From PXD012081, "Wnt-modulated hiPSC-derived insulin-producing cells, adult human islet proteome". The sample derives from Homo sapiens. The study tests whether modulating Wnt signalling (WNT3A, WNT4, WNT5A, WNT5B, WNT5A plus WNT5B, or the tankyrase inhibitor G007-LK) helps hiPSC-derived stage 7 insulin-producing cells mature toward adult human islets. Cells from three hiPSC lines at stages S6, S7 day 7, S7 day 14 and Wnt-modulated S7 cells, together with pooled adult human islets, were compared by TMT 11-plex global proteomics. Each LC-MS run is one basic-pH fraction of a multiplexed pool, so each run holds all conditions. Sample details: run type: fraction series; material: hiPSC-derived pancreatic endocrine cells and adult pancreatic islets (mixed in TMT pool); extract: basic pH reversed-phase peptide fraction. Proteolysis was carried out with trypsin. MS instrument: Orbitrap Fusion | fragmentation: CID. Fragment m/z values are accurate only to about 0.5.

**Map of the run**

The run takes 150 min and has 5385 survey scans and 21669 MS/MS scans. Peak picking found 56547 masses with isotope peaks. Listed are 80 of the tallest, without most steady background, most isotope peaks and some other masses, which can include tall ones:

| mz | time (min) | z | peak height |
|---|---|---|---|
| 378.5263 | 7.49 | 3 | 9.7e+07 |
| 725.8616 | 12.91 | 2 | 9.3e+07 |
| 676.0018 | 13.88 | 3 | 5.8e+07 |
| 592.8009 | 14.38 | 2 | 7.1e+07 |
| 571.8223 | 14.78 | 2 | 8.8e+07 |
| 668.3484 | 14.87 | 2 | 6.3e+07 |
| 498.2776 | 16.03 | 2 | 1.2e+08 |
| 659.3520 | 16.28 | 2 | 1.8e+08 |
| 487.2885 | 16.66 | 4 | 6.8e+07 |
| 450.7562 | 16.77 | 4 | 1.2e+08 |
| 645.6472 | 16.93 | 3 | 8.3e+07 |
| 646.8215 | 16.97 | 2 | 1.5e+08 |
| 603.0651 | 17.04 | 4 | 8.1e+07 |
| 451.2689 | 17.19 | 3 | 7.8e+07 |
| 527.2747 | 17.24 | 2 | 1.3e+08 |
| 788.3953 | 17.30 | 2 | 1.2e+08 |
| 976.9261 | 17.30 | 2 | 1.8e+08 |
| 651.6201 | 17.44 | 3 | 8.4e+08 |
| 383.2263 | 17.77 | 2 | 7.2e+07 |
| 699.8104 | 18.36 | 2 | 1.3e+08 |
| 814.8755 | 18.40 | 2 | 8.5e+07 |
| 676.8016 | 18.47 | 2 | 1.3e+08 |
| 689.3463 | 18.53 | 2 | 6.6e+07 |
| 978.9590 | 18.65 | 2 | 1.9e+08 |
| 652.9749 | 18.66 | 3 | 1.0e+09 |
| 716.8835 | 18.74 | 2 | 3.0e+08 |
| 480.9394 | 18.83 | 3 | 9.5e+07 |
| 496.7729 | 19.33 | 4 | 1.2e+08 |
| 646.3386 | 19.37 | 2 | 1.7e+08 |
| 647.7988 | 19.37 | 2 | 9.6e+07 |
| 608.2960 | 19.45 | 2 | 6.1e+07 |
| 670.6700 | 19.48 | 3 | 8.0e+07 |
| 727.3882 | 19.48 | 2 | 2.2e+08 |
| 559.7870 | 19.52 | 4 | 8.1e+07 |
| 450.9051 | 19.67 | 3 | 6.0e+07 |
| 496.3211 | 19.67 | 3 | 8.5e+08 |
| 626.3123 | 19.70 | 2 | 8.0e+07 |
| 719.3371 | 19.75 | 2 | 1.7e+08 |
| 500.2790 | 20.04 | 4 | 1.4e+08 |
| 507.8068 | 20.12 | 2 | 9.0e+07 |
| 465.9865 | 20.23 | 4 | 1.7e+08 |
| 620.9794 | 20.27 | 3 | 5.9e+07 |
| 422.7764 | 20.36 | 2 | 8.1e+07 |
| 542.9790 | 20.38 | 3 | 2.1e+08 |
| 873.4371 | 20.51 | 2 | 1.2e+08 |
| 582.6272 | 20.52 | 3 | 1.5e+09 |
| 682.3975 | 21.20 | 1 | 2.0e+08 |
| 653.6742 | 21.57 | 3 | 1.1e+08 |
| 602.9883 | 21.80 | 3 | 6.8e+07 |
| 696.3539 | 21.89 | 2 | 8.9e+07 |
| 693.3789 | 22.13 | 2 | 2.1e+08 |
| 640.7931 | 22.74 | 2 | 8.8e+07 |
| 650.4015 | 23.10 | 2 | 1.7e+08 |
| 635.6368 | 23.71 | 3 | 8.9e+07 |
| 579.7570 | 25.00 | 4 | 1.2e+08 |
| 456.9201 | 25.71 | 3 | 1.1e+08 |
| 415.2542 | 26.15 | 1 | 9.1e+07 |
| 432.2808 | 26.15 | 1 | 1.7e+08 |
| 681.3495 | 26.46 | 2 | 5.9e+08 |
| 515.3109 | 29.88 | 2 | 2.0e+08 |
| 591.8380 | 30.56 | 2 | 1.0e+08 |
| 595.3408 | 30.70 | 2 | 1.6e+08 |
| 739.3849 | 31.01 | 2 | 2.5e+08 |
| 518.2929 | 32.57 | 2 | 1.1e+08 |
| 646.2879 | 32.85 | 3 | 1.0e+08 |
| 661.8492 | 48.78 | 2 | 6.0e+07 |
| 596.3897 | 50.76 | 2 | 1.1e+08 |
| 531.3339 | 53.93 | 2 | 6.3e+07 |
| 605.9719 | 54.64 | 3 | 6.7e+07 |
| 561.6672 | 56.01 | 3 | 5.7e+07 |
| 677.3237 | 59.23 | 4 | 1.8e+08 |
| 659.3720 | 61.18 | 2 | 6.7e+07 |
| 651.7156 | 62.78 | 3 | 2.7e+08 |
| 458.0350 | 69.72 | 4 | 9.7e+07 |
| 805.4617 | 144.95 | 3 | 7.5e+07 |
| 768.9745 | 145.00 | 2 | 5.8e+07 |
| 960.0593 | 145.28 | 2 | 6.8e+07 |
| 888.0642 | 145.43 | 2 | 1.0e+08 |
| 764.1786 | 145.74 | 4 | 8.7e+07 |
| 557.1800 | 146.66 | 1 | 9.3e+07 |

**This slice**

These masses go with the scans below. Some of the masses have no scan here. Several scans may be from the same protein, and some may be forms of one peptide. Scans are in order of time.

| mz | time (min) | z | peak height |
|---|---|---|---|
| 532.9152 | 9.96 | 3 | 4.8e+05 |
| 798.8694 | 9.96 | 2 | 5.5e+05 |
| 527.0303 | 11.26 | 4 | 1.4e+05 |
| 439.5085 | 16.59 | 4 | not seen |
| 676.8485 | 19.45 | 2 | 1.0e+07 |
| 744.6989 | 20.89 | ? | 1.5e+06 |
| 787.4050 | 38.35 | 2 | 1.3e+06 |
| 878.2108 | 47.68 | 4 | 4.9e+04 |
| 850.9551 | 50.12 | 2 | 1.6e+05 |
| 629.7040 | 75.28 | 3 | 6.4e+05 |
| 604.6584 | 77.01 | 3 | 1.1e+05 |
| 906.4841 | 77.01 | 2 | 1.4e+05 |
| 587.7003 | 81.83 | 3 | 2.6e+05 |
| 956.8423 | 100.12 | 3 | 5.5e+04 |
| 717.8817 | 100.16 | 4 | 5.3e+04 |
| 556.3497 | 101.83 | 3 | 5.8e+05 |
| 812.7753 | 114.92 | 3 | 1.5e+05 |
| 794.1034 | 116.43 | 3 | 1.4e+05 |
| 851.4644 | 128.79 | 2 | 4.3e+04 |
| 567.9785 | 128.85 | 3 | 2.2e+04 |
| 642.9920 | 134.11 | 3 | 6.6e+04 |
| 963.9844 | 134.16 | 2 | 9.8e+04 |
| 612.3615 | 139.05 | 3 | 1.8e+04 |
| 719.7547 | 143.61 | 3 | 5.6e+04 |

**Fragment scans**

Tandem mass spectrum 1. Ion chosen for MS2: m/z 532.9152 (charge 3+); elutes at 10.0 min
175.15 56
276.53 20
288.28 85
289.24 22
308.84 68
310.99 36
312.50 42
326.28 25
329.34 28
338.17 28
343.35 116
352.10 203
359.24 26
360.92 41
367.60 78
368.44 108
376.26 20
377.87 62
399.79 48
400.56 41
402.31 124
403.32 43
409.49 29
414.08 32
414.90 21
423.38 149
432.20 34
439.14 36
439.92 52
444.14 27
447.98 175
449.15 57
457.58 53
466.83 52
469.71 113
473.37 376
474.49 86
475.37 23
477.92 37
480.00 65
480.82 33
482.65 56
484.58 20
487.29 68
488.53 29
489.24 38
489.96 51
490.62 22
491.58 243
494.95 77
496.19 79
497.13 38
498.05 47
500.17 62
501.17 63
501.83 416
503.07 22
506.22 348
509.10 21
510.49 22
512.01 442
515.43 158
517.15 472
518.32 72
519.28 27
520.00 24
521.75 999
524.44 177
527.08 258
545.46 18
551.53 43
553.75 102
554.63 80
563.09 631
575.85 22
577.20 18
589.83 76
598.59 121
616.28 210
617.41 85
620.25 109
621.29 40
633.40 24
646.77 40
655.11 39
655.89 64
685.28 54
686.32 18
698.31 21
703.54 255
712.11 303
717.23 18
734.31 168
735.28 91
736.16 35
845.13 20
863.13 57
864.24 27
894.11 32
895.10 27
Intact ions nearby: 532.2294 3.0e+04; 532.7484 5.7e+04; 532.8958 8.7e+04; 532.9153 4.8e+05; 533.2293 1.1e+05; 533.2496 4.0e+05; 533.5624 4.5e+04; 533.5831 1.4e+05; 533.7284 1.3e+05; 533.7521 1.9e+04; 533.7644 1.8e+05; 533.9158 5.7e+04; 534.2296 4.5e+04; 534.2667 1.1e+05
Best match: (tmt)-EQESC(cam)NM(ox)ANIR (0.99)
Identified fragments: 175.15 y1, 288.28 y2, 359.24 b1, 402.31 y3, 403.32 y3 iso1, 423.38 b5-H2O++, 447.98 y7++, 473.37 y4, 474.49 y4 iso1, 487.29 b2, 491.58 y8++, 527.08 prec-H2O+++, 553.75 b7-H2O++, 563.09 b7++, 598.59 b8++, 616.28 b3, 617.41 b3 iso1, 620.25 y5, 621.29 y5 iso1, 712.11 b10++, 734.31 y6, 735.28 y6 iso1

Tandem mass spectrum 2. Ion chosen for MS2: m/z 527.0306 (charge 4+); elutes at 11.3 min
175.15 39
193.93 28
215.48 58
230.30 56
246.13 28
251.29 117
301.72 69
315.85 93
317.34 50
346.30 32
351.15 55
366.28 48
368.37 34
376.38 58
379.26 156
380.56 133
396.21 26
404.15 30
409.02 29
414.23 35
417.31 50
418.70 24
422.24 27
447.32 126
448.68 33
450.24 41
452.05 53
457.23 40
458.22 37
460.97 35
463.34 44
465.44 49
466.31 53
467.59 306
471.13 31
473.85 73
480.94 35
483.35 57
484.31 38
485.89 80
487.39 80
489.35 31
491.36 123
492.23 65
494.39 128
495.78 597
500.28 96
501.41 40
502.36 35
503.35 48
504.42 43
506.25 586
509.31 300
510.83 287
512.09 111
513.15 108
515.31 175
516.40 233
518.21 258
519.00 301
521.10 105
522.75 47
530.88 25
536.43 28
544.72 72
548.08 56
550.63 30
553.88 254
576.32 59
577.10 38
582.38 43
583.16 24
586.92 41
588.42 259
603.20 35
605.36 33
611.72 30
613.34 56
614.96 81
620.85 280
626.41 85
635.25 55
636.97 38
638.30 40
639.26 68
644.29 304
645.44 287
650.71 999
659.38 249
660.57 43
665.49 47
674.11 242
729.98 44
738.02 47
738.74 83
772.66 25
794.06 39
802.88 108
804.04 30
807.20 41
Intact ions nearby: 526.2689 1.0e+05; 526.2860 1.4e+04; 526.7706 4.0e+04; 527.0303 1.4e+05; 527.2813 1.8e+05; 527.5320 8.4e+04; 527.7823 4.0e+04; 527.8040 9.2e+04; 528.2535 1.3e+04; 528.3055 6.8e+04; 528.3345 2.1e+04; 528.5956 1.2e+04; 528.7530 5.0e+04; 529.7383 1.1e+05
Best match: (tmt)-RDEEGNEIK(tmt)ESNAR (0.99)
Identified fragments: 175.15 y1, 246.13 y2, 251.29 b2++, 315.85 b3++, 447.32 y4, 467.59 y6++, 510.83 b9+++, 553.88 b10+++, 576.32 y5, 588.42 y8++, 620.85 b12+++, 644.29 b13+++, 674.11 y10++, 738.74 y11++, 802.88 y12++

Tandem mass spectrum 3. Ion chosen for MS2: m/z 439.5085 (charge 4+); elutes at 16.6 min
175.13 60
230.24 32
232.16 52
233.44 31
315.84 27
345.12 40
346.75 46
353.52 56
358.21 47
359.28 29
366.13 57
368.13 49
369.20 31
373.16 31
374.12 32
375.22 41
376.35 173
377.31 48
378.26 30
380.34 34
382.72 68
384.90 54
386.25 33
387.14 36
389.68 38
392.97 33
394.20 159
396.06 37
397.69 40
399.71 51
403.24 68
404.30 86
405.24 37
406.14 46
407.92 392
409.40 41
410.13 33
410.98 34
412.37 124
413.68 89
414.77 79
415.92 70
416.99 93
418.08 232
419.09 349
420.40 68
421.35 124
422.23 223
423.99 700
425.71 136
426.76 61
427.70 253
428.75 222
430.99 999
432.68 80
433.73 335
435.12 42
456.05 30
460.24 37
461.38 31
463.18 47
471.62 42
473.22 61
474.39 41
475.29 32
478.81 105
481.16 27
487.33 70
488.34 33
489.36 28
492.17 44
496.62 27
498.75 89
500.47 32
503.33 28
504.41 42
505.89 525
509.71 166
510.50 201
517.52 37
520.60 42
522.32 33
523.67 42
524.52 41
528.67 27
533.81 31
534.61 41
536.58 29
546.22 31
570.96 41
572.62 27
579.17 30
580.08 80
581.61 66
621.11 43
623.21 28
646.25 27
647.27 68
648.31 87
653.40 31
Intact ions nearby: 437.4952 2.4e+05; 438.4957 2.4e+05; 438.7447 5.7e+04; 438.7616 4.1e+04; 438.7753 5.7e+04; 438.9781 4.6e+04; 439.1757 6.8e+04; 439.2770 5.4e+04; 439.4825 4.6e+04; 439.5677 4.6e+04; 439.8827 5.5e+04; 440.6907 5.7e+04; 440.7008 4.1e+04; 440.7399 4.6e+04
Best match: not identified

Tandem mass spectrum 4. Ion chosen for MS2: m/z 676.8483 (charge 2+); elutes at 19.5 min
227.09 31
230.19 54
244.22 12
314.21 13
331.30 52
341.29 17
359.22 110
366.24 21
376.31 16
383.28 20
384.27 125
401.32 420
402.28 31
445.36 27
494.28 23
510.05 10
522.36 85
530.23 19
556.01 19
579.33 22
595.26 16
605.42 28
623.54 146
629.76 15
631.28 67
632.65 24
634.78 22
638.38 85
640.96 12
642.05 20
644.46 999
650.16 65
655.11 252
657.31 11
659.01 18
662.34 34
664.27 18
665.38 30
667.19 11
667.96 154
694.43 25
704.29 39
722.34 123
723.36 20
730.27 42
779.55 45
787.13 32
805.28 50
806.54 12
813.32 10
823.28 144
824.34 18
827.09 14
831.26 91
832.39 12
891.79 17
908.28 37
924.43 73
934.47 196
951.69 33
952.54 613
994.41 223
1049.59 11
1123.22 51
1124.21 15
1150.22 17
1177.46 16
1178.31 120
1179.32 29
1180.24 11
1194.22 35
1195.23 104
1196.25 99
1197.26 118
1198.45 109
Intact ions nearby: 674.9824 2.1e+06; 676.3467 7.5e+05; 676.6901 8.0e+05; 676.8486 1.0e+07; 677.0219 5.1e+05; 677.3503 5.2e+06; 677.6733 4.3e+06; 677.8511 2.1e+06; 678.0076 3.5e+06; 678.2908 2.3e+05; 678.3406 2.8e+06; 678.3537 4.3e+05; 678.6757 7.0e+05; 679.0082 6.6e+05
Best match: (tmt)-EYTVTEPER (0.99)
Identified fragments: 331.30 a1, 359.22 b1, 383.28 y3-H2O, 384.27 y3-NH3, 401.32 y3, 402.28 y3 iso1, 494.28 a2, 522.36 b2, 605.42 b3-H2O, 623.54 b3, 631.28 y5, 667.96 prec-H2O++, 694.43 a4, 704.29 b4-H2O, 722.34 b4, 723.36 b4 iso1, 730.27 y6, 805.28 b5-H2O, 823.28 b5, 824.34 b5 iso1, 831.26 y7, 832.39 y7 iso1, 924.43 a6, 934.47 b6-H2O, 952.54 b6, 994.41 y8, 1178.31 b8, 1179.32 b8 iso1

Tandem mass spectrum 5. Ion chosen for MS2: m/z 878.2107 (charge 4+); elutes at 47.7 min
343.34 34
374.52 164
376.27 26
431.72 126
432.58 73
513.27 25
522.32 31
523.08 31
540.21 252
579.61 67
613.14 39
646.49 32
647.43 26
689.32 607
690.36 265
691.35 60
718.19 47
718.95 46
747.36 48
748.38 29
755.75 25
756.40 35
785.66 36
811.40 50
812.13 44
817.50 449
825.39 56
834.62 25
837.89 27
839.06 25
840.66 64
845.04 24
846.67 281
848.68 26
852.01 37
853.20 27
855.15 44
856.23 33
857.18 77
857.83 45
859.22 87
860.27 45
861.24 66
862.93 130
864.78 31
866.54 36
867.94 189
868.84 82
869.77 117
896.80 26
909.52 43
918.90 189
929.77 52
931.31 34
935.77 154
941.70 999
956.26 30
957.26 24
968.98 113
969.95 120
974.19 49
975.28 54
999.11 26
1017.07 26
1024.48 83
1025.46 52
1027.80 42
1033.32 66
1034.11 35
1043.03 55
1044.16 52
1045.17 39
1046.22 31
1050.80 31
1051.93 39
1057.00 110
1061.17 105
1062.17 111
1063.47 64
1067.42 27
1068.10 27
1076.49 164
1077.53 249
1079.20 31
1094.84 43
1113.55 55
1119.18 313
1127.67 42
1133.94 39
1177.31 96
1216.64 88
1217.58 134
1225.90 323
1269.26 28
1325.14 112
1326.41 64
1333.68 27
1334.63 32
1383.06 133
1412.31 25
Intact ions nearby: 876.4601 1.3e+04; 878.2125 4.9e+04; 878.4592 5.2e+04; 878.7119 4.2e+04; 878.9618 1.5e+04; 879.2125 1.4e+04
Best match: (tmt)-LSSGDPSTSPSLSQTTPSK(tmt)DTDDQSRK(tmt) (0.99)
Identified fragments: 343.34 b1, 374.52 y4++, 376.27 y1, 431.72 y5++, 689.32 b5, 690.36 b5 iso1, 747.36 y4, 748.38 y4 iso1, 817.50 y18+++, 867.94 y11++, 968.98 y13++, 1024.48 y14-NH3++ or y14-H2O++, 1076.49 y15++, 1217.58 a11, 1325.14 b22++

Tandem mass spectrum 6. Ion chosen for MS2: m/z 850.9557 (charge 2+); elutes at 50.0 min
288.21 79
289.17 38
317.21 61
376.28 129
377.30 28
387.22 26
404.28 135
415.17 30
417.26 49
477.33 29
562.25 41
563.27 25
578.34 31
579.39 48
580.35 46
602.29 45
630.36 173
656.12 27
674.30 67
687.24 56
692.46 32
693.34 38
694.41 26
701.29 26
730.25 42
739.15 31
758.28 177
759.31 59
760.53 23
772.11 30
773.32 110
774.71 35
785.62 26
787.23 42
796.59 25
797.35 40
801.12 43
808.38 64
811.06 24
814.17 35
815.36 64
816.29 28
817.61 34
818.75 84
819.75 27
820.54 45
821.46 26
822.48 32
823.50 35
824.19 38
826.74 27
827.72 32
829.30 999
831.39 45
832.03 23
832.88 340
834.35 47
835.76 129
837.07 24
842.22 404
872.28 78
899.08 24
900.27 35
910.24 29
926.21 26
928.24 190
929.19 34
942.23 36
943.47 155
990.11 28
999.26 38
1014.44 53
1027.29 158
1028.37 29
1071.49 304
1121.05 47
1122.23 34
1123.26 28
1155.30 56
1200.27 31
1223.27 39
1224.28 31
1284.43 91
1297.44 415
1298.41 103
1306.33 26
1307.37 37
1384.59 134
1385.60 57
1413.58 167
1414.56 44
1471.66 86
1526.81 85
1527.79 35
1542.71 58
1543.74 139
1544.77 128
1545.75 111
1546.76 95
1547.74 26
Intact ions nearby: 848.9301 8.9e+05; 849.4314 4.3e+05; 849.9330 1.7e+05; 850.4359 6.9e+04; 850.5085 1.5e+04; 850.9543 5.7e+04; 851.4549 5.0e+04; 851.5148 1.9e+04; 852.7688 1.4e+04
Best match: (tmt)-SSPEGAAVVQEELR (0.99)
Identified fragments: 288.21 y2, 317.21 b1, 376.28 a2, 404.28 b2, 417.26 y3, 602.29 a4, 630.36 b4, 674.30 y5, 687.24 b5, 730.25 a6, 758.28 b6, 759.31 b6 iso1, 773.32 y6, 829.30 b7, 842.22 prec-H2O++, 872.28 y7, 928.24 b8, 929.19 b8 iso1, 943.47 y8, 1014.44 y9, 1027.29 b9, 1028.37 b9 iso1, 1071.49 y10, 1284.43 b11, 1297.44 y12, 1298.41 y12 iso1, 1384.59 y13, 1413.58 b12, 1414.56 b12 iso1, 1526.81 b13, 1527.79 b13 iso1

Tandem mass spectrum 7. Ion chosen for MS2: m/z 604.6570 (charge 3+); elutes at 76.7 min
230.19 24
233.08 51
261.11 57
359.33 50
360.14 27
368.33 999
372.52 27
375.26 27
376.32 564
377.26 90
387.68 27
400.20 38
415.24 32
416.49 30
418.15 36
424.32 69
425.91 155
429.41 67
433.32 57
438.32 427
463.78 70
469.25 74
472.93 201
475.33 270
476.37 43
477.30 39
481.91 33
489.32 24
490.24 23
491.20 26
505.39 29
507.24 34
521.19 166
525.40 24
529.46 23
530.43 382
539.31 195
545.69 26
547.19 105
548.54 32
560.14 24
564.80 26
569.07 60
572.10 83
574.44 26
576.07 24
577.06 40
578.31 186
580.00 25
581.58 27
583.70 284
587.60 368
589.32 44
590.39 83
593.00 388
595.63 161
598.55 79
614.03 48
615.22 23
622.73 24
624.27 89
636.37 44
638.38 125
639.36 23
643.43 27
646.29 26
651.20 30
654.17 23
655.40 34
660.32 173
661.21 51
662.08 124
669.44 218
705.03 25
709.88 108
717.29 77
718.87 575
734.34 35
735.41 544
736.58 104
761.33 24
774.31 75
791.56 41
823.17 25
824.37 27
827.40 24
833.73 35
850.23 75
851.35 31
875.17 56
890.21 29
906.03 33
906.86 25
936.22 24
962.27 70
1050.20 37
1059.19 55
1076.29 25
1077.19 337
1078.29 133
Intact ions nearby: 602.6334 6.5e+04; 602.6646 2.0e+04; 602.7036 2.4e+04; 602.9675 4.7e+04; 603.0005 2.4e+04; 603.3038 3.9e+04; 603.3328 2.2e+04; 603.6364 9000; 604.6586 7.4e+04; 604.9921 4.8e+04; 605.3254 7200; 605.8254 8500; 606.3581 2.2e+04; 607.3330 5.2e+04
Best match: (tmt)-AMDIGGTSDPYVK(tmt) (0.99)
Identified fragments: 368.33 y4++, 376.32 y1, 377.26 y1 iso1, 425.91 y5++, 438.32 b7++, 469.25 y6++, 472.93 b8-H2O++, 475.33 y2, 476.37 y2 iso1, 530.43 b9-H2O++, 539.31 b9++ or y8-H2O++, 547.19 b3, 587.60 b10++, 624.27 y10-H2O++, 638.38 y3, 639.36 y3 iso1, 660.32 b4, 661.21 b4 iso1, 669.44 b11++, 709.88 b12-H2O++, 717.29 b5, 718.87 b12++, 735.41 y4, 736.58 y4 iso1, 774.31 b6

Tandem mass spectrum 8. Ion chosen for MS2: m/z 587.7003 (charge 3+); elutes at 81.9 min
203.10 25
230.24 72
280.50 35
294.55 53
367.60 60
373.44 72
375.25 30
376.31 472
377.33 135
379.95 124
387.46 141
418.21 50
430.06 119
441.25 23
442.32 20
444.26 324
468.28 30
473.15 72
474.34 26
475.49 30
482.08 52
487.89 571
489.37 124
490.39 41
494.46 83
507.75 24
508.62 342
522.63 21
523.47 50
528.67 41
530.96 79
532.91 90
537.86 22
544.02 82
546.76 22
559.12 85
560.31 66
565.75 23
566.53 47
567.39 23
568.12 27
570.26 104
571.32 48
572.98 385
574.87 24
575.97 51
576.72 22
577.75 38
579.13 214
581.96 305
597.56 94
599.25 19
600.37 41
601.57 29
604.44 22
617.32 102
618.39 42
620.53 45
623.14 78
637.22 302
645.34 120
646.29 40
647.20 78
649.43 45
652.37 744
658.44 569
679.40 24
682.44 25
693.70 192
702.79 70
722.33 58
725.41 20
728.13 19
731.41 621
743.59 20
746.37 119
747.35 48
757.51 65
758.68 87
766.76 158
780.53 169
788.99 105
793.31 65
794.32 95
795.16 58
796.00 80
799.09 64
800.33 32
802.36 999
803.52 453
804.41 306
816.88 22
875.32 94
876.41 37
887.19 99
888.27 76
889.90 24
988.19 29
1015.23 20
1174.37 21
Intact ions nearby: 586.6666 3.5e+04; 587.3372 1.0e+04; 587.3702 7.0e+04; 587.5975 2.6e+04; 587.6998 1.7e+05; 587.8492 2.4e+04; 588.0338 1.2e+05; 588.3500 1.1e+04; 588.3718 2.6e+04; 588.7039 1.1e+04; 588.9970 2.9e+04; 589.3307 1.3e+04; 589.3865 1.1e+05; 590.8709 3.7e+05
Best match: (tmt)-K(tmt)WLEEQLK(tmt) (0.99)
Identified fragments: 376.31 y1, 377.33 y1 iso1, 387.46 b2++, 444.26 b3++, 489.37 y2, 490.39 y2 iso1, 508.62 b4++, 572.98 b5++, 581.96 prec-H2O+++, 617.32 y3, 618.39 y3 iso1, 637.22 b6++, 693.70 b7++, 746.37 y4, 747.35 y4 iso1, 875.32 y5, 876.41 y5 iso1

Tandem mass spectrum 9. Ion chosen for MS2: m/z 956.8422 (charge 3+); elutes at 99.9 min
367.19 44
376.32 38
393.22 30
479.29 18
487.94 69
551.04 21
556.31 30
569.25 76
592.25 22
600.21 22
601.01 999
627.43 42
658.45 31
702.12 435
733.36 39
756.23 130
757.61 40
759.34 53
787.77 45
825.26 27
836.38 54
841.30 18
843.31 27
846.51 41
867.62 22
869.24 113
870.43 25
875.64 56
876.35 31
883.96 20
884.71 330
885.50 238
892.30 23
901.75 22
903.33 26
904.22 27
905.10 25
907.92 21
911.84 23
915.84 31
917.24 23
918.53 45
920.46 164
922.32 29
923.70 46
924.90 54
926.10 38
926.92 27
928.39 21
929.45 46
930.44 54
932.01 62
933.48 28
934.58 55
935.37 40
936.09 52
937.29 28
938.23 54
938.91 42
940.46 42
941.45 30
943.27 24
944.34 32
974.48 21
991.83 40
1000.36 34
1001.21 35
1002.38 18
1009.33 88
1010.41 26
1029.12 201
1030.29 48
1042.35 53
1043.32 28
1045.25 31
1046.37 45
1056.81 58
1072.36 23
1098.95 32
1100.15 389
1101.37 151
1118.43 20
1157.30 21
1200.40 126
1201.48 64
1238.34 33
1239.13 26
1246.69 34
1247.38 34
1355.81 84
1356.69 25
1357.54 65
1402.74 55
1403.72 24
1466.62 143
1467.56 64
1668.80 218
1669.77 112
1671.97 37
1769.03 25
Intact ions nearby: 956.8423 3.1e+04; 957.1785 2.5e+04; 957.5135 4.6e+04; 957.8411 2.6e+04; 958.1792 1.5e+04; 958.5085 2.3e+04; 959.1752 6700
Best match: (tmt)-YYAELC(cam)APPGN(deam)SDPEQLK(tmt)K(tmt) (0.99)
Identified fragments: 601.01 y6++, 702.12 y8++, 733.36 y2, 756.23 b4, 759.34 y9++, 787.77 y10++, 836.38 y11++, 846.51 y3, 869.24 b5, 870.43 b5 iso1, 884.71 y12++, 920.46 y13++, 974.48 y4, 1000.36 y14++, 1029.12 b6, 1030.29 b6 iso1, 1100.15 b7, 1200.40 y6, 1201.48 y6 iso1, 1402.74 y8, 1403.72 y8 iso1, 1466.62 b11, 1467.56 b11 iso1, 1668.80 b13, 1669.77 b13 iso1

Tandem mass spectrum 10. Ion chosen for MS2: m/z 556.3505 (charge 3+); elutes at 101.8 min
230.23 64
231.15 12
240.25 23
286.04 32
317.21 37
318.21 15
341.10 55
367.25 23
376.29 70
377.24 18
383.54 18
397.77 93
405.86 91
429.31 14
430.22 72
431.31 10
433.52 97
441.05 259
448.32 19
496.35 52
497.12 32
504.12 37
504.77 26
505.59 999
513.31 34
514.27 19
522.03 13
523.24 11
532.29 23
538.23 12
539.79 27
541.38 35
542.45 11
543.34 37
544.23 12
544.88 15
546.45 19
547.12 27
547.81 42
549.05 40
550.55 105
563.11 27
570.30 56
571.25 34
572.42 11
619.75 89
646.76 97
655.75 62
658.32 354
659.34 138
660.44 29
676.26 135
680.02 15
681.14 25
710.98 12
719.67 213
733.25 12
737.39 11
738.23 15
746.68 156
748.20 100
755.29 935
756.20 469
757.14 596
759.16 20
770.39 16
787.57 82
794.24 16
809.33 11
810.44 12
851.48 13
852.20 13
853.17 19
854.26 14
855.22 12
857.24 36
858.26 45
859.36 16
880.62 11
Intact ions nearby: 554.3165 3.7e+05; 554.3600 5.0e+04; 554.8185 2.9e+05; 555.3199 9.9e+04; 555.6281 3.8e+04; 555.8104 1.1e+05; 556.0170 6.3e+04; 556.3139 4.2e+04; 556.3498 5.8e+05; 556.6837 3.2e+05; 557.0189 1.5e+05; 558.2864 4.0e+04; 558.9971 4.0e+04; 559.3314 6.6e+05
Best match: (tmt)-SILDEFK(tmt)K(tmt) (0.99)
Identified fragments: 317.21 b1, 376.29 y1, 377.24 y1 iso1, 430.22 b2, 431.31 b2 iso1, 441.05 y3++, 505.59 y4++, 543.34 b3, 544.23 b3 iso1, 550.55 prec-H2O+++, 563.11 y5++, 619.75 y6++, 646.76 b7++, 658.32 b4, 659.34 b4 iso1, 676.26 y7++, 787.57 b5

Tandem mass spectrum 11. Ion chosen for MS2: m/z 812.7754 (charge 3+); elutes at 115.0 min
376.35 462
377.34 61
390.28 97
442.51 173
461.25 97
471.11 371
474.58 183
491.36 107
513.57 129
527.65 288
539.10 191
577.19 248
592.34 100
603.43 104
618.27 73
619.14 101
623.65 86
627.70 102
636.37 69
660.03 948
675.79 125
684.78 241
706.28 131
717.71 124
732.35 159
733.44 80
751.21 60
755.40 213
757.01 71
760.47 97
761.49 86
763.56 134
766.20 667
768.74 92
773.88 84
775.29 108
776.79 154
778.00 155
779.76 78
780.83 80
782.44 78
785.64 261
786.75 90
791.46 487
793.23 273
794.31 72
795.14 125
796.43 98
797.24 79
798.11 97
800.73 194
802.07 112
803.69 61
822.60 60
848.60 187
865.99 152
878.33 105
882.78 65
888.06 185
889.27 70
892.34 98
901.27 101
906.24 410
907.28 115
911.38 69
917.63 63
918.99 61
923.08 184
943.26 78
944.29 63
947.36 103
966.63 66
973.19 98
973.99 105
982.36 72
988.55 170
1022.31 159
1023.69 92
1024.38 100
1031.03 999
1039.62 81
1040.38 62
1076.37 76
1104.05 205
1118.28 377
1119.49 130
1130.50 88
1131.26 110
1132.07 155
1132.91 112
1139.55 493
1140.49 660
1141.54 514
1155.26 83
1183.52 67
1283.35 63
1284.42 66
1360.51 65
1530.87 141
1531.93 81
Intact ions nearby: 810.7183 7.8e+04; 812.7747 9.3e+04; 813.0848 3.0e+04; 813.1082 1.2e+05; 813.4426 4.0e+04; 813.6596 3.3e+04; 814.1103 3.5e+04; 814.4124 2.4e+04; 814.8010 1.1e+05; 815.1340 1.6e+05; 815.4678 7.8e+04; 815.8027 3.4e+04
Best match: (tmt)-C(cam)AMNSLPDIEEVK(tmt)DK(tmt) (0.99)
Identified fragments: 376.35 y1, 377.34 y1 iso1, 390.28 b1, 461.25 b2, 491.36 y2, 592.34 b3, 603.43 y6++, 660.03 y7++, 706.28 b4, 717.71 y8++, 757.01 y9-H2O++, 766.20 y9++, 775.29 b5-H2O, 793.23 b5, 794.31 b5 iso1, 795.14 b12++, 822.60 y10++, 848.60 y3, 865.99 y11++, 906.24 b6, 907.28 b6 iso1, 923.08 y12++, 947.36 y4, 988.55 y13++, 1024.38 y14++, 1031.03 b14++, 1118.28 b8, 1360.51 b10, 1530.87 y9, 1531.93 y9 iso1

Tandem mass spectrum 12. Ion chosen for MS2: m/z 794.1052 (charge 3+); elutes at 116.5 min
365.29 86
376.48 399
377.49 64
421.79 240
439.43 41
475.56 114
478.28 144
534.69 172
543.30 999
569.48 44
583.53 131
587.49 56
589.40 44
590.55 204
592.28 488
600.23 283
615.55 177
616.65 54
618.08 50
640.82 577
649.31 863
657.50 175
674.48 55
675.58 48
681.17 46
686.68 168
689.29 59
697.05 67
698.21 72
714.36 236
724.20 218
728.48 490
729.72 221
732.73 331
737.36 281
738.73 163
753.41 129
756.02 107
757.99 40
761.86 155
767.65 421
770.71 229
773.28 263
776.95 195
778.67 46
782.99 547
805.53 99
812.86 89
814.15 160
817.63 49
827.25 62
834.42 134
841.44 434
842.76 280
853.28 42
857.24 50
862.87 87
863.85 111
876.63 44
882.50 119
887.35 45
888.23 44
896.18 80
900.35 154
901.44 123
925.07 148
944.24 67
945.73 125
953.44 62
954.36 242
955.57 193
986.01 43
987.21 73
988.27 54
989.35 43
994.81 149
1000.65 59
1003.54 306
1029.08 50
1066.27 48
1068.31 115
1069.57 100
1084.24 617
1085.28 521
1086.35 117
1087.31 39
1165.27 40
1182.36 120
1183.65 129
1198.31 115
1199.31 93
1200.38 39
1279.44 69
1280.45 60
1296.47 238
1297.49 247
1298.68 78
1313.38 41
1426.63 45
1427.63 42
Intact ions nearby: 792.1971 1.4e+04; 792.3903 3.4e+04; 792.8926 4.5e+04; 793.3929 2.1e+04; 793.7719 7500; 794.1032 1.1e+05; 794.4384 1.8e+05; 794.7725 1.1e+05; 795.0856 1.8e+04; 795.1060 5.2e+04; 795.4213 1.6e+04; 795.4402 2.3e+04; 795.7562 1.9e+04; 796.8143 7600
Best match: (tmt)-TAAAAIILNNNPSYM(ox)DVK(tmt) (0.99)
Identified fragments: 376.48 y1, 377.49 y1 iso1, 534.69 b9++, 592.28 b10++, 649.31 b11++, 728.48 b6, 737.36 y4, 770.71 y11++, 841.44 b7, 896.18 b15++, 900.35 y5, 953.44 b16++, 954.36 y15++ or b8, 1084.24 y7, 1085.28 y7 iso1, 1198.31 y8, 1199.31 y8 iso1, 1296.47 b11, 1426.63 y10, 1427.63 y10 iso1

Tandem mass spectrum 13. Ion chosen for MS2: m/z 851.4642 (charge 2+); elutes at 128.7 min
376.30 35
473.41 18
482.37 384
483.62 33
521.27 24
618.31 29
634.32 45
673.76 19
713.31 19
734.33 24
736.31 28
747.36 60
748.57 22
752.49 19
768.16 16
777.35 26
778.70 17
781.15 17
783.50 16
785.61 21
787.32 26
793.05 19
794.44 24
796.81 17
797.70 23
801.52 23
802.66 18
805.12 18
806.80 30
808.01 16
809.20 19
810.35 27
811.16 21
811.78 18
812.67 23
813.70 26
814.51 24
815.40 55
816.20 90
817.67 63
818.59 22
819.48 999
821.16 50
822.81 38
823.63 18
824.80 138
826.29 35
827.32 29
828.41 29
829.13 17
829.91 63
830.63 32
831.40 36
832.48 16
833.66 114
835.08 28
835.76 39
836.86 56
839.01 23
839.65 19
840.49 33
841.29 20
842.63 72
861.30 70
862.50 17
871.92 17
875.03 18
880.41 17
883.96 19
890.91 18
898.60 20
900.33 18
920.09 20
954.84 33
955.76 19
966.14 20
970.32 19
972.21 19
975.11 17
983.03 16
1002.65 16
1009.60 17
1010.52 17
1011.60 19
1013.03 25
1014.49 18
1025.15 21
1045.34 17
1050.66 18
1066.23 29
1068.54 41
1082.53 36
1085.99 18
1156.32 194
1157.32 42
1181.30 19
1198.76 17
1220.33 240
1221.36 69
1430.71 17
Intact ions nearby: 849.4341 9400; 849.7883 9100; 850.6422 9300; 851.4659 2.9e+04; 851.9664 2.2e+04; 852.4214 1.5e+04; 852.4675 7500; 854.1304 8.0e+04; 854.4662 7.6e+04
Best match: (tmt)-SGFLINPM(ox)DPIPR (0.99)
Identified fragments: 482.37 y4, 521.27 b3, 634.32 b4, 747.36 b5, 861.30 b6, 862.50 b6 iso1, 1068.54 y9, 1220.33 b9, 1221.36 b9 iso1

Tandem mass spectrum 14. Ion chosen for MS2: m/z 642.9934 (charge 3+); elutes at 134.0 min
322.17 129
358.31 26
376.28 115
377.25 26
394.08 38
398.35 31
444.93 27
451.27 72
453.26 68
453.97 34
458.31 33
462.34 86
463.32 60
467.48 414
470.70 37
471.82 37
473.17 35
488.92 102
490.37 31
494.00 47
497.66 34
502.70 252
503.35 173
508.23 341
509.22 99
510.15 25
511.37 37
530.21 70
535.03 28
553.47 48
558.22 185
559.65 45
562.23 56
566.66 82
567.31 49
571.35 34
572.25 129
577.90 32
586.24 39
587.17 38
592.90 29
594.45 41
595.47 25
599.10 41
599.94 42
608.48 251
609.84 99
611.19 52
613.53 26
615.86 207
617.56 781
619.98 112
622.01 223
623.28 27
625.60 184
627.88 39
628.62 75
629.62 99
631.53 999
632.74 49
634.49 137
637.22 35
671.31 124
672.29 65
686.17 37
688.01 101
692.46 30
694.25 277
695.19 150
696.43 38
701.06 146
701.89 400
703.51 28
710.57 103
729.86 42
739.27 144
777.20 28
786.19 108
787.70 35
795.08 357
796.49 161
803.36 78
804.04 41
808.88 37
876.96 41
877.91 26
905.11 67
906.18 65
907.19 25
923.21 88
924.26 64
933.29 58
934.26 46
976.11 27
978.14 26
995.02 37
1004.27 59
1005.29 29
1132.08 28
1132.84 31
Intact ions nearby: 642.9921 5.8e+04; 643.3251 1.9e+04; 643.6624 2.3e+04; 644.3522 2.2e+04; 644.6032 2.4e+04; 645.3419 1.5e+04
Best match: (tmt)-QSLLDM(ox)AQTWGEFR (0.99)
Identified fragments: 322.17 y2, 451.27 y3, 462.34 y7++, 467.48 b6++, 502.70 b7++, 508.23 y4, 509.22 y4 iso1, 530.21 a3, 558.22 b3, 566.66 b8++, 608.48 b9-H2O++, 617.56 b9++, 671.31 b4, 672.29 b4 iso1, 694.25 y5, 695.19 y5 iso1, 710.57 b10++, 739.27 b11++, 786.19 b5, 795.08 y6, 923.21 y7, 924.26 y7 iso1

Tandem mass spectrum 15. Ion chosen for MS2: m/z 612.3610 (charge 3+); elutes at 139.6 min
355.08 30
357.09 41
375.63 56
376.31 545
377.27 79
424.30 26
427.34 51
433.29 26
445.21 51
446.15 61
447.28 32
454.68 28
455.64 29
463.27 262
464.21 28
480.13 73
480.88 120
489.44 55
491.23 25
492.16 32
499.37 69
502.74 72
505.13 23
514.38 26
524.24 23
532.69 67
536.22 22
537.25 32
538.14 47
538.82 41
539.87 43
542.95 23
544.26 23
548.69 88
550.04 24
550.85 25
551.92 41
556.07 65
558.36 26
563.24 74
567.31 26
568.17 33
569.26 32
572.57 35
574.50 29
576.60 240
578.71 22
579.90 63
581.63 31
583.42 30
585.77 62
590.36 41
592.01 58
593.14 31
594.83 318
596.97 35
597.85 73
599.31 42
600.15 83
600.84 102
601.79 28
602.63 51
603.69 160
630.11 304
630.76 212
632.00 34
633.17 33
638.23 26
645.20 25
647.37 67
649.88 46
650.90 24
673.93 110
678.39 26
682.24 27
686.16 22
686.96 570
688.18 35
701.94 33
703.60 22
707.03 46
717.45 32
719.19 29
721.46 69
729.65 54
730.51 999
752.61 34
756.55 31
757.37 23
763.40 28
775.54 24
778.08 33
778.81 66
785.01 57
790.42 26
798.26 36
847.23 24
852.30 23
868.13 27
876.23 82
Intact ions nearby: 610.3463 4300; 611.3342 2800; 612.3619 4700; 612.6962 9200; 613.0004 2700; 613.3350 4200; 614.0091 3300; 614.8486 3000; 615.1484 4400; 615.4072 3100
Best match: (tmt)-M(ox)NSVVALDLAISK(tmt) (0.99)
Identified fragments: 376.31 y1, 463.27 y2 or a2, 480.88 b7++, 491.23 b2, 576.60 y3, 594.83 b9++, 630.76 b10++, 686.96 b11++

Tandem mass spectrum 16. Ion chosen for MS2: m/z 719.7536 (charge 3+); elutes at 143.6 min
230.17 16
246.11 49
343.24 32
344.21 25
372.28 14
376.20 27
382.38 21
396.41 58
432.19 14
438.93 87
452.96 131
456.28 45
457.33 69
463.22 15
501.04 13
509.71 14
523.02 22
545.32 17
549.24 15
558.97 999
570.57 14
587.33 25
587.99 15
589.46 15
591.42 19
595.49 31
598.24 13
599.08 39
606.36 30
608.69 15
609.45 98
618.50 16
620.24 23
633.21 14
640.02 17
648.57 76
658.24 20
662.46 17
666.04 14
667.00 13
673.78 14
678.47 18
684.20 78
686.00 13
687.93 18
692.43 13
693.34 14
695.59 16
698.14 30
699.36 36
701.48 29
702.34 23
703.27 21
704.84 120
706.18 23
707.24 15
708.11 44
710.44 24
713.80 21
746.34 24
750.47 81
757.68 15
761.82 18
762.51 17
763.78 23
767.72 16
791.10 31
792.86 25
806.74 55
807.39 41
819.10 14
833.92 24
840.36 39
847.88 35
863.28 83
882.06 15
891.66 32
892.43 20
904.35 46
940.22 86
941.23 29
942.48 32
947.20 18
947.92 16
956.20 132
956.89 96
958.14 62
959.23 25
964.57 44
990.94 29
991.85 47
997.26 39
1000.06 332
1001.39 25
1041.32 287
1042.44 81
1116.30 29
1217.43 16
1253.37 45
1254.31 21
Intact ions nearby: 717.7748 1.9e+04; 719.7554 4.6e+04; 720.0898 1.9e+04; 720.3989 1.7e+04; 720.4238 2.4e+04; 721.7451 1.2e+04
Best match: (tmt)-GFK(tmt)LPDTPQGLLGEAR (0.99)
Identified fragments: 246.11 y2, 452.96 b4++, 558.97 b6++, 609.45 b7++, 658.24 y6, 698.14 y7-NH3, 750.47 b10++, 806.74 b11++, 863.28 b12++, 904.35 b4, 940.22 y9, 941.23 y9 iso1, 956.20 b14++, 991.85 b15++, 1001.39 b5, 1041.32 y10, 1042.44 y10 iso1, 1253.37 y12, 1254.31 y12 iso1

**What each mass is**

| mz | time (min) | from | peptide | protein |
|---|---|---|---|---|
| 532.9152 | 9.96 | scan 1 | (tmt)-EQESC(cam)NM(ox)ANIR | UTP6 |
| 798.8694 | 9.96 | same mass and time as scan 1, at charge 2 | (tmt)-EQESC(cam)NM(ox)ANIR | UTP6 |
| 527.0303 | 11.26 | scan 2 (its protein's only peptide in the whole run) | (tmt)-RDEEGNEIK(tmt)ESNAR | LEO1 (rests on one peptide) |
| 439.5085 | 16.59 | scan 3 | unassigned | - |
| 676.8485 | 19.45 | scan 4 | (tmt)-EYTVTEPER | NID1 |
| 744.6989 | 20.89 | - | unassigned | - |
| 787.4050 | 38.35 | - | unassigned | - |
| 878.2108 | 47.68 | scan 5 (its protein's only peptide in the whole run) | (tmt)-LSSGDPSTSPSLSQTTPSK(tmt)DTDDQSRK(tmt) | EYA3 (rests on one peptide) |
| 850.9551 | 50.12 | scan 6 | (tmt)-SSPEGAAVVQEELR | SYNE3 |
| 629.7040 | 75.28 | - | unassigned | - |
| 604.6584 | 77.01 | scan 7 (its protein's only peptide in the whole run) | (tmt)-AMDIGGTSDPYVK(tmt) | SYT7 (rests on one peptide) |
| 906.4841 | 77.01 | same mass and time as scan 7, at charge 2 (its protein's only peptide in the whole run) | (tmt)-AMDIGGTSDPYVK(tmt) | SYT7 (rests on one peptide) |
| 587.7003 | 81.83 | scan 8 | (tmt)-K(tmt)WLEEQLK(tmt) | GOLGA3 |
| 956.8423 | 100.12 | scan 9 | (tmt)-YYAELC(cam)APPGN(deam)SDPEQLK(tmt)K(tmt) | PGM2 |
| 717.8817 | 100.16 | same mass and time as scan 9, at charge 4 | (tmt)-YYAELC(cam)APPGN(deam)SDPEQLK(tmt)K(tmt) | PGM2 |
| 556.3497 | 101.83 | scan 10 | (tmt)-SILDEFK(tmt)K(tmt) | PLCG2 |
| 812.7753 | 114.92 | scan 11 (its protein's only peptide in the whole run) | (tmt)-C(cam)AMNSLPDIEEVK(tmt)DK(tmt) | IRF2 (rests on one peptide) |
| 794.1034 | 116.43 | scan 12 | (tmt)-TAAAAIILNNNPSYM(ox)DVK(tmt) | MTTP |
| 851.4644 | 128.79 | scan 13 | (tmt)-SGFLINPM(ox)DPIPR | SYNE3 |
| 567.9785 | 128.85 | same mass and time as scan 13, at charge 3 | (tmt)-SGFLINPM(ox)DPIPR | SYNE3 |
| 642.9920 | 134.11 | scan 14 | (tmt)-QSLLDM(ox)AQTWGEFR | BCAT2 |
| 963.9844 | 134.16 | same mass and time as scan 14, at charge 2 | (tmt)-QSLLDM(ox)AQTWGEFR | BCAT2 |
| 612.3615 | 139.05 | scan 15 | (tmt)-M(ox)NSVVALDLAISK(tmt) | NID1 |
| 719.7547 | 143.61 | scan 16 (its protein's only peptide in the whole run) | (tmt)-GFK(tmt)LPDTPQGLLGEAR | ENG (rests on one peptide) |

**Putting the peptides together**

- Scans 4 and 15: 2 peptides of Nidogen-1 (NID1, P14543). These scans cover residues 588-596 and 1170-1182 of its 1247 residues.
- Scans 6 and 13: 2 peptides of Nesprin-3 (SYNE3, Q6ZMZ3). These scans cover residues 718-731 and 776-788 of its 975 residues.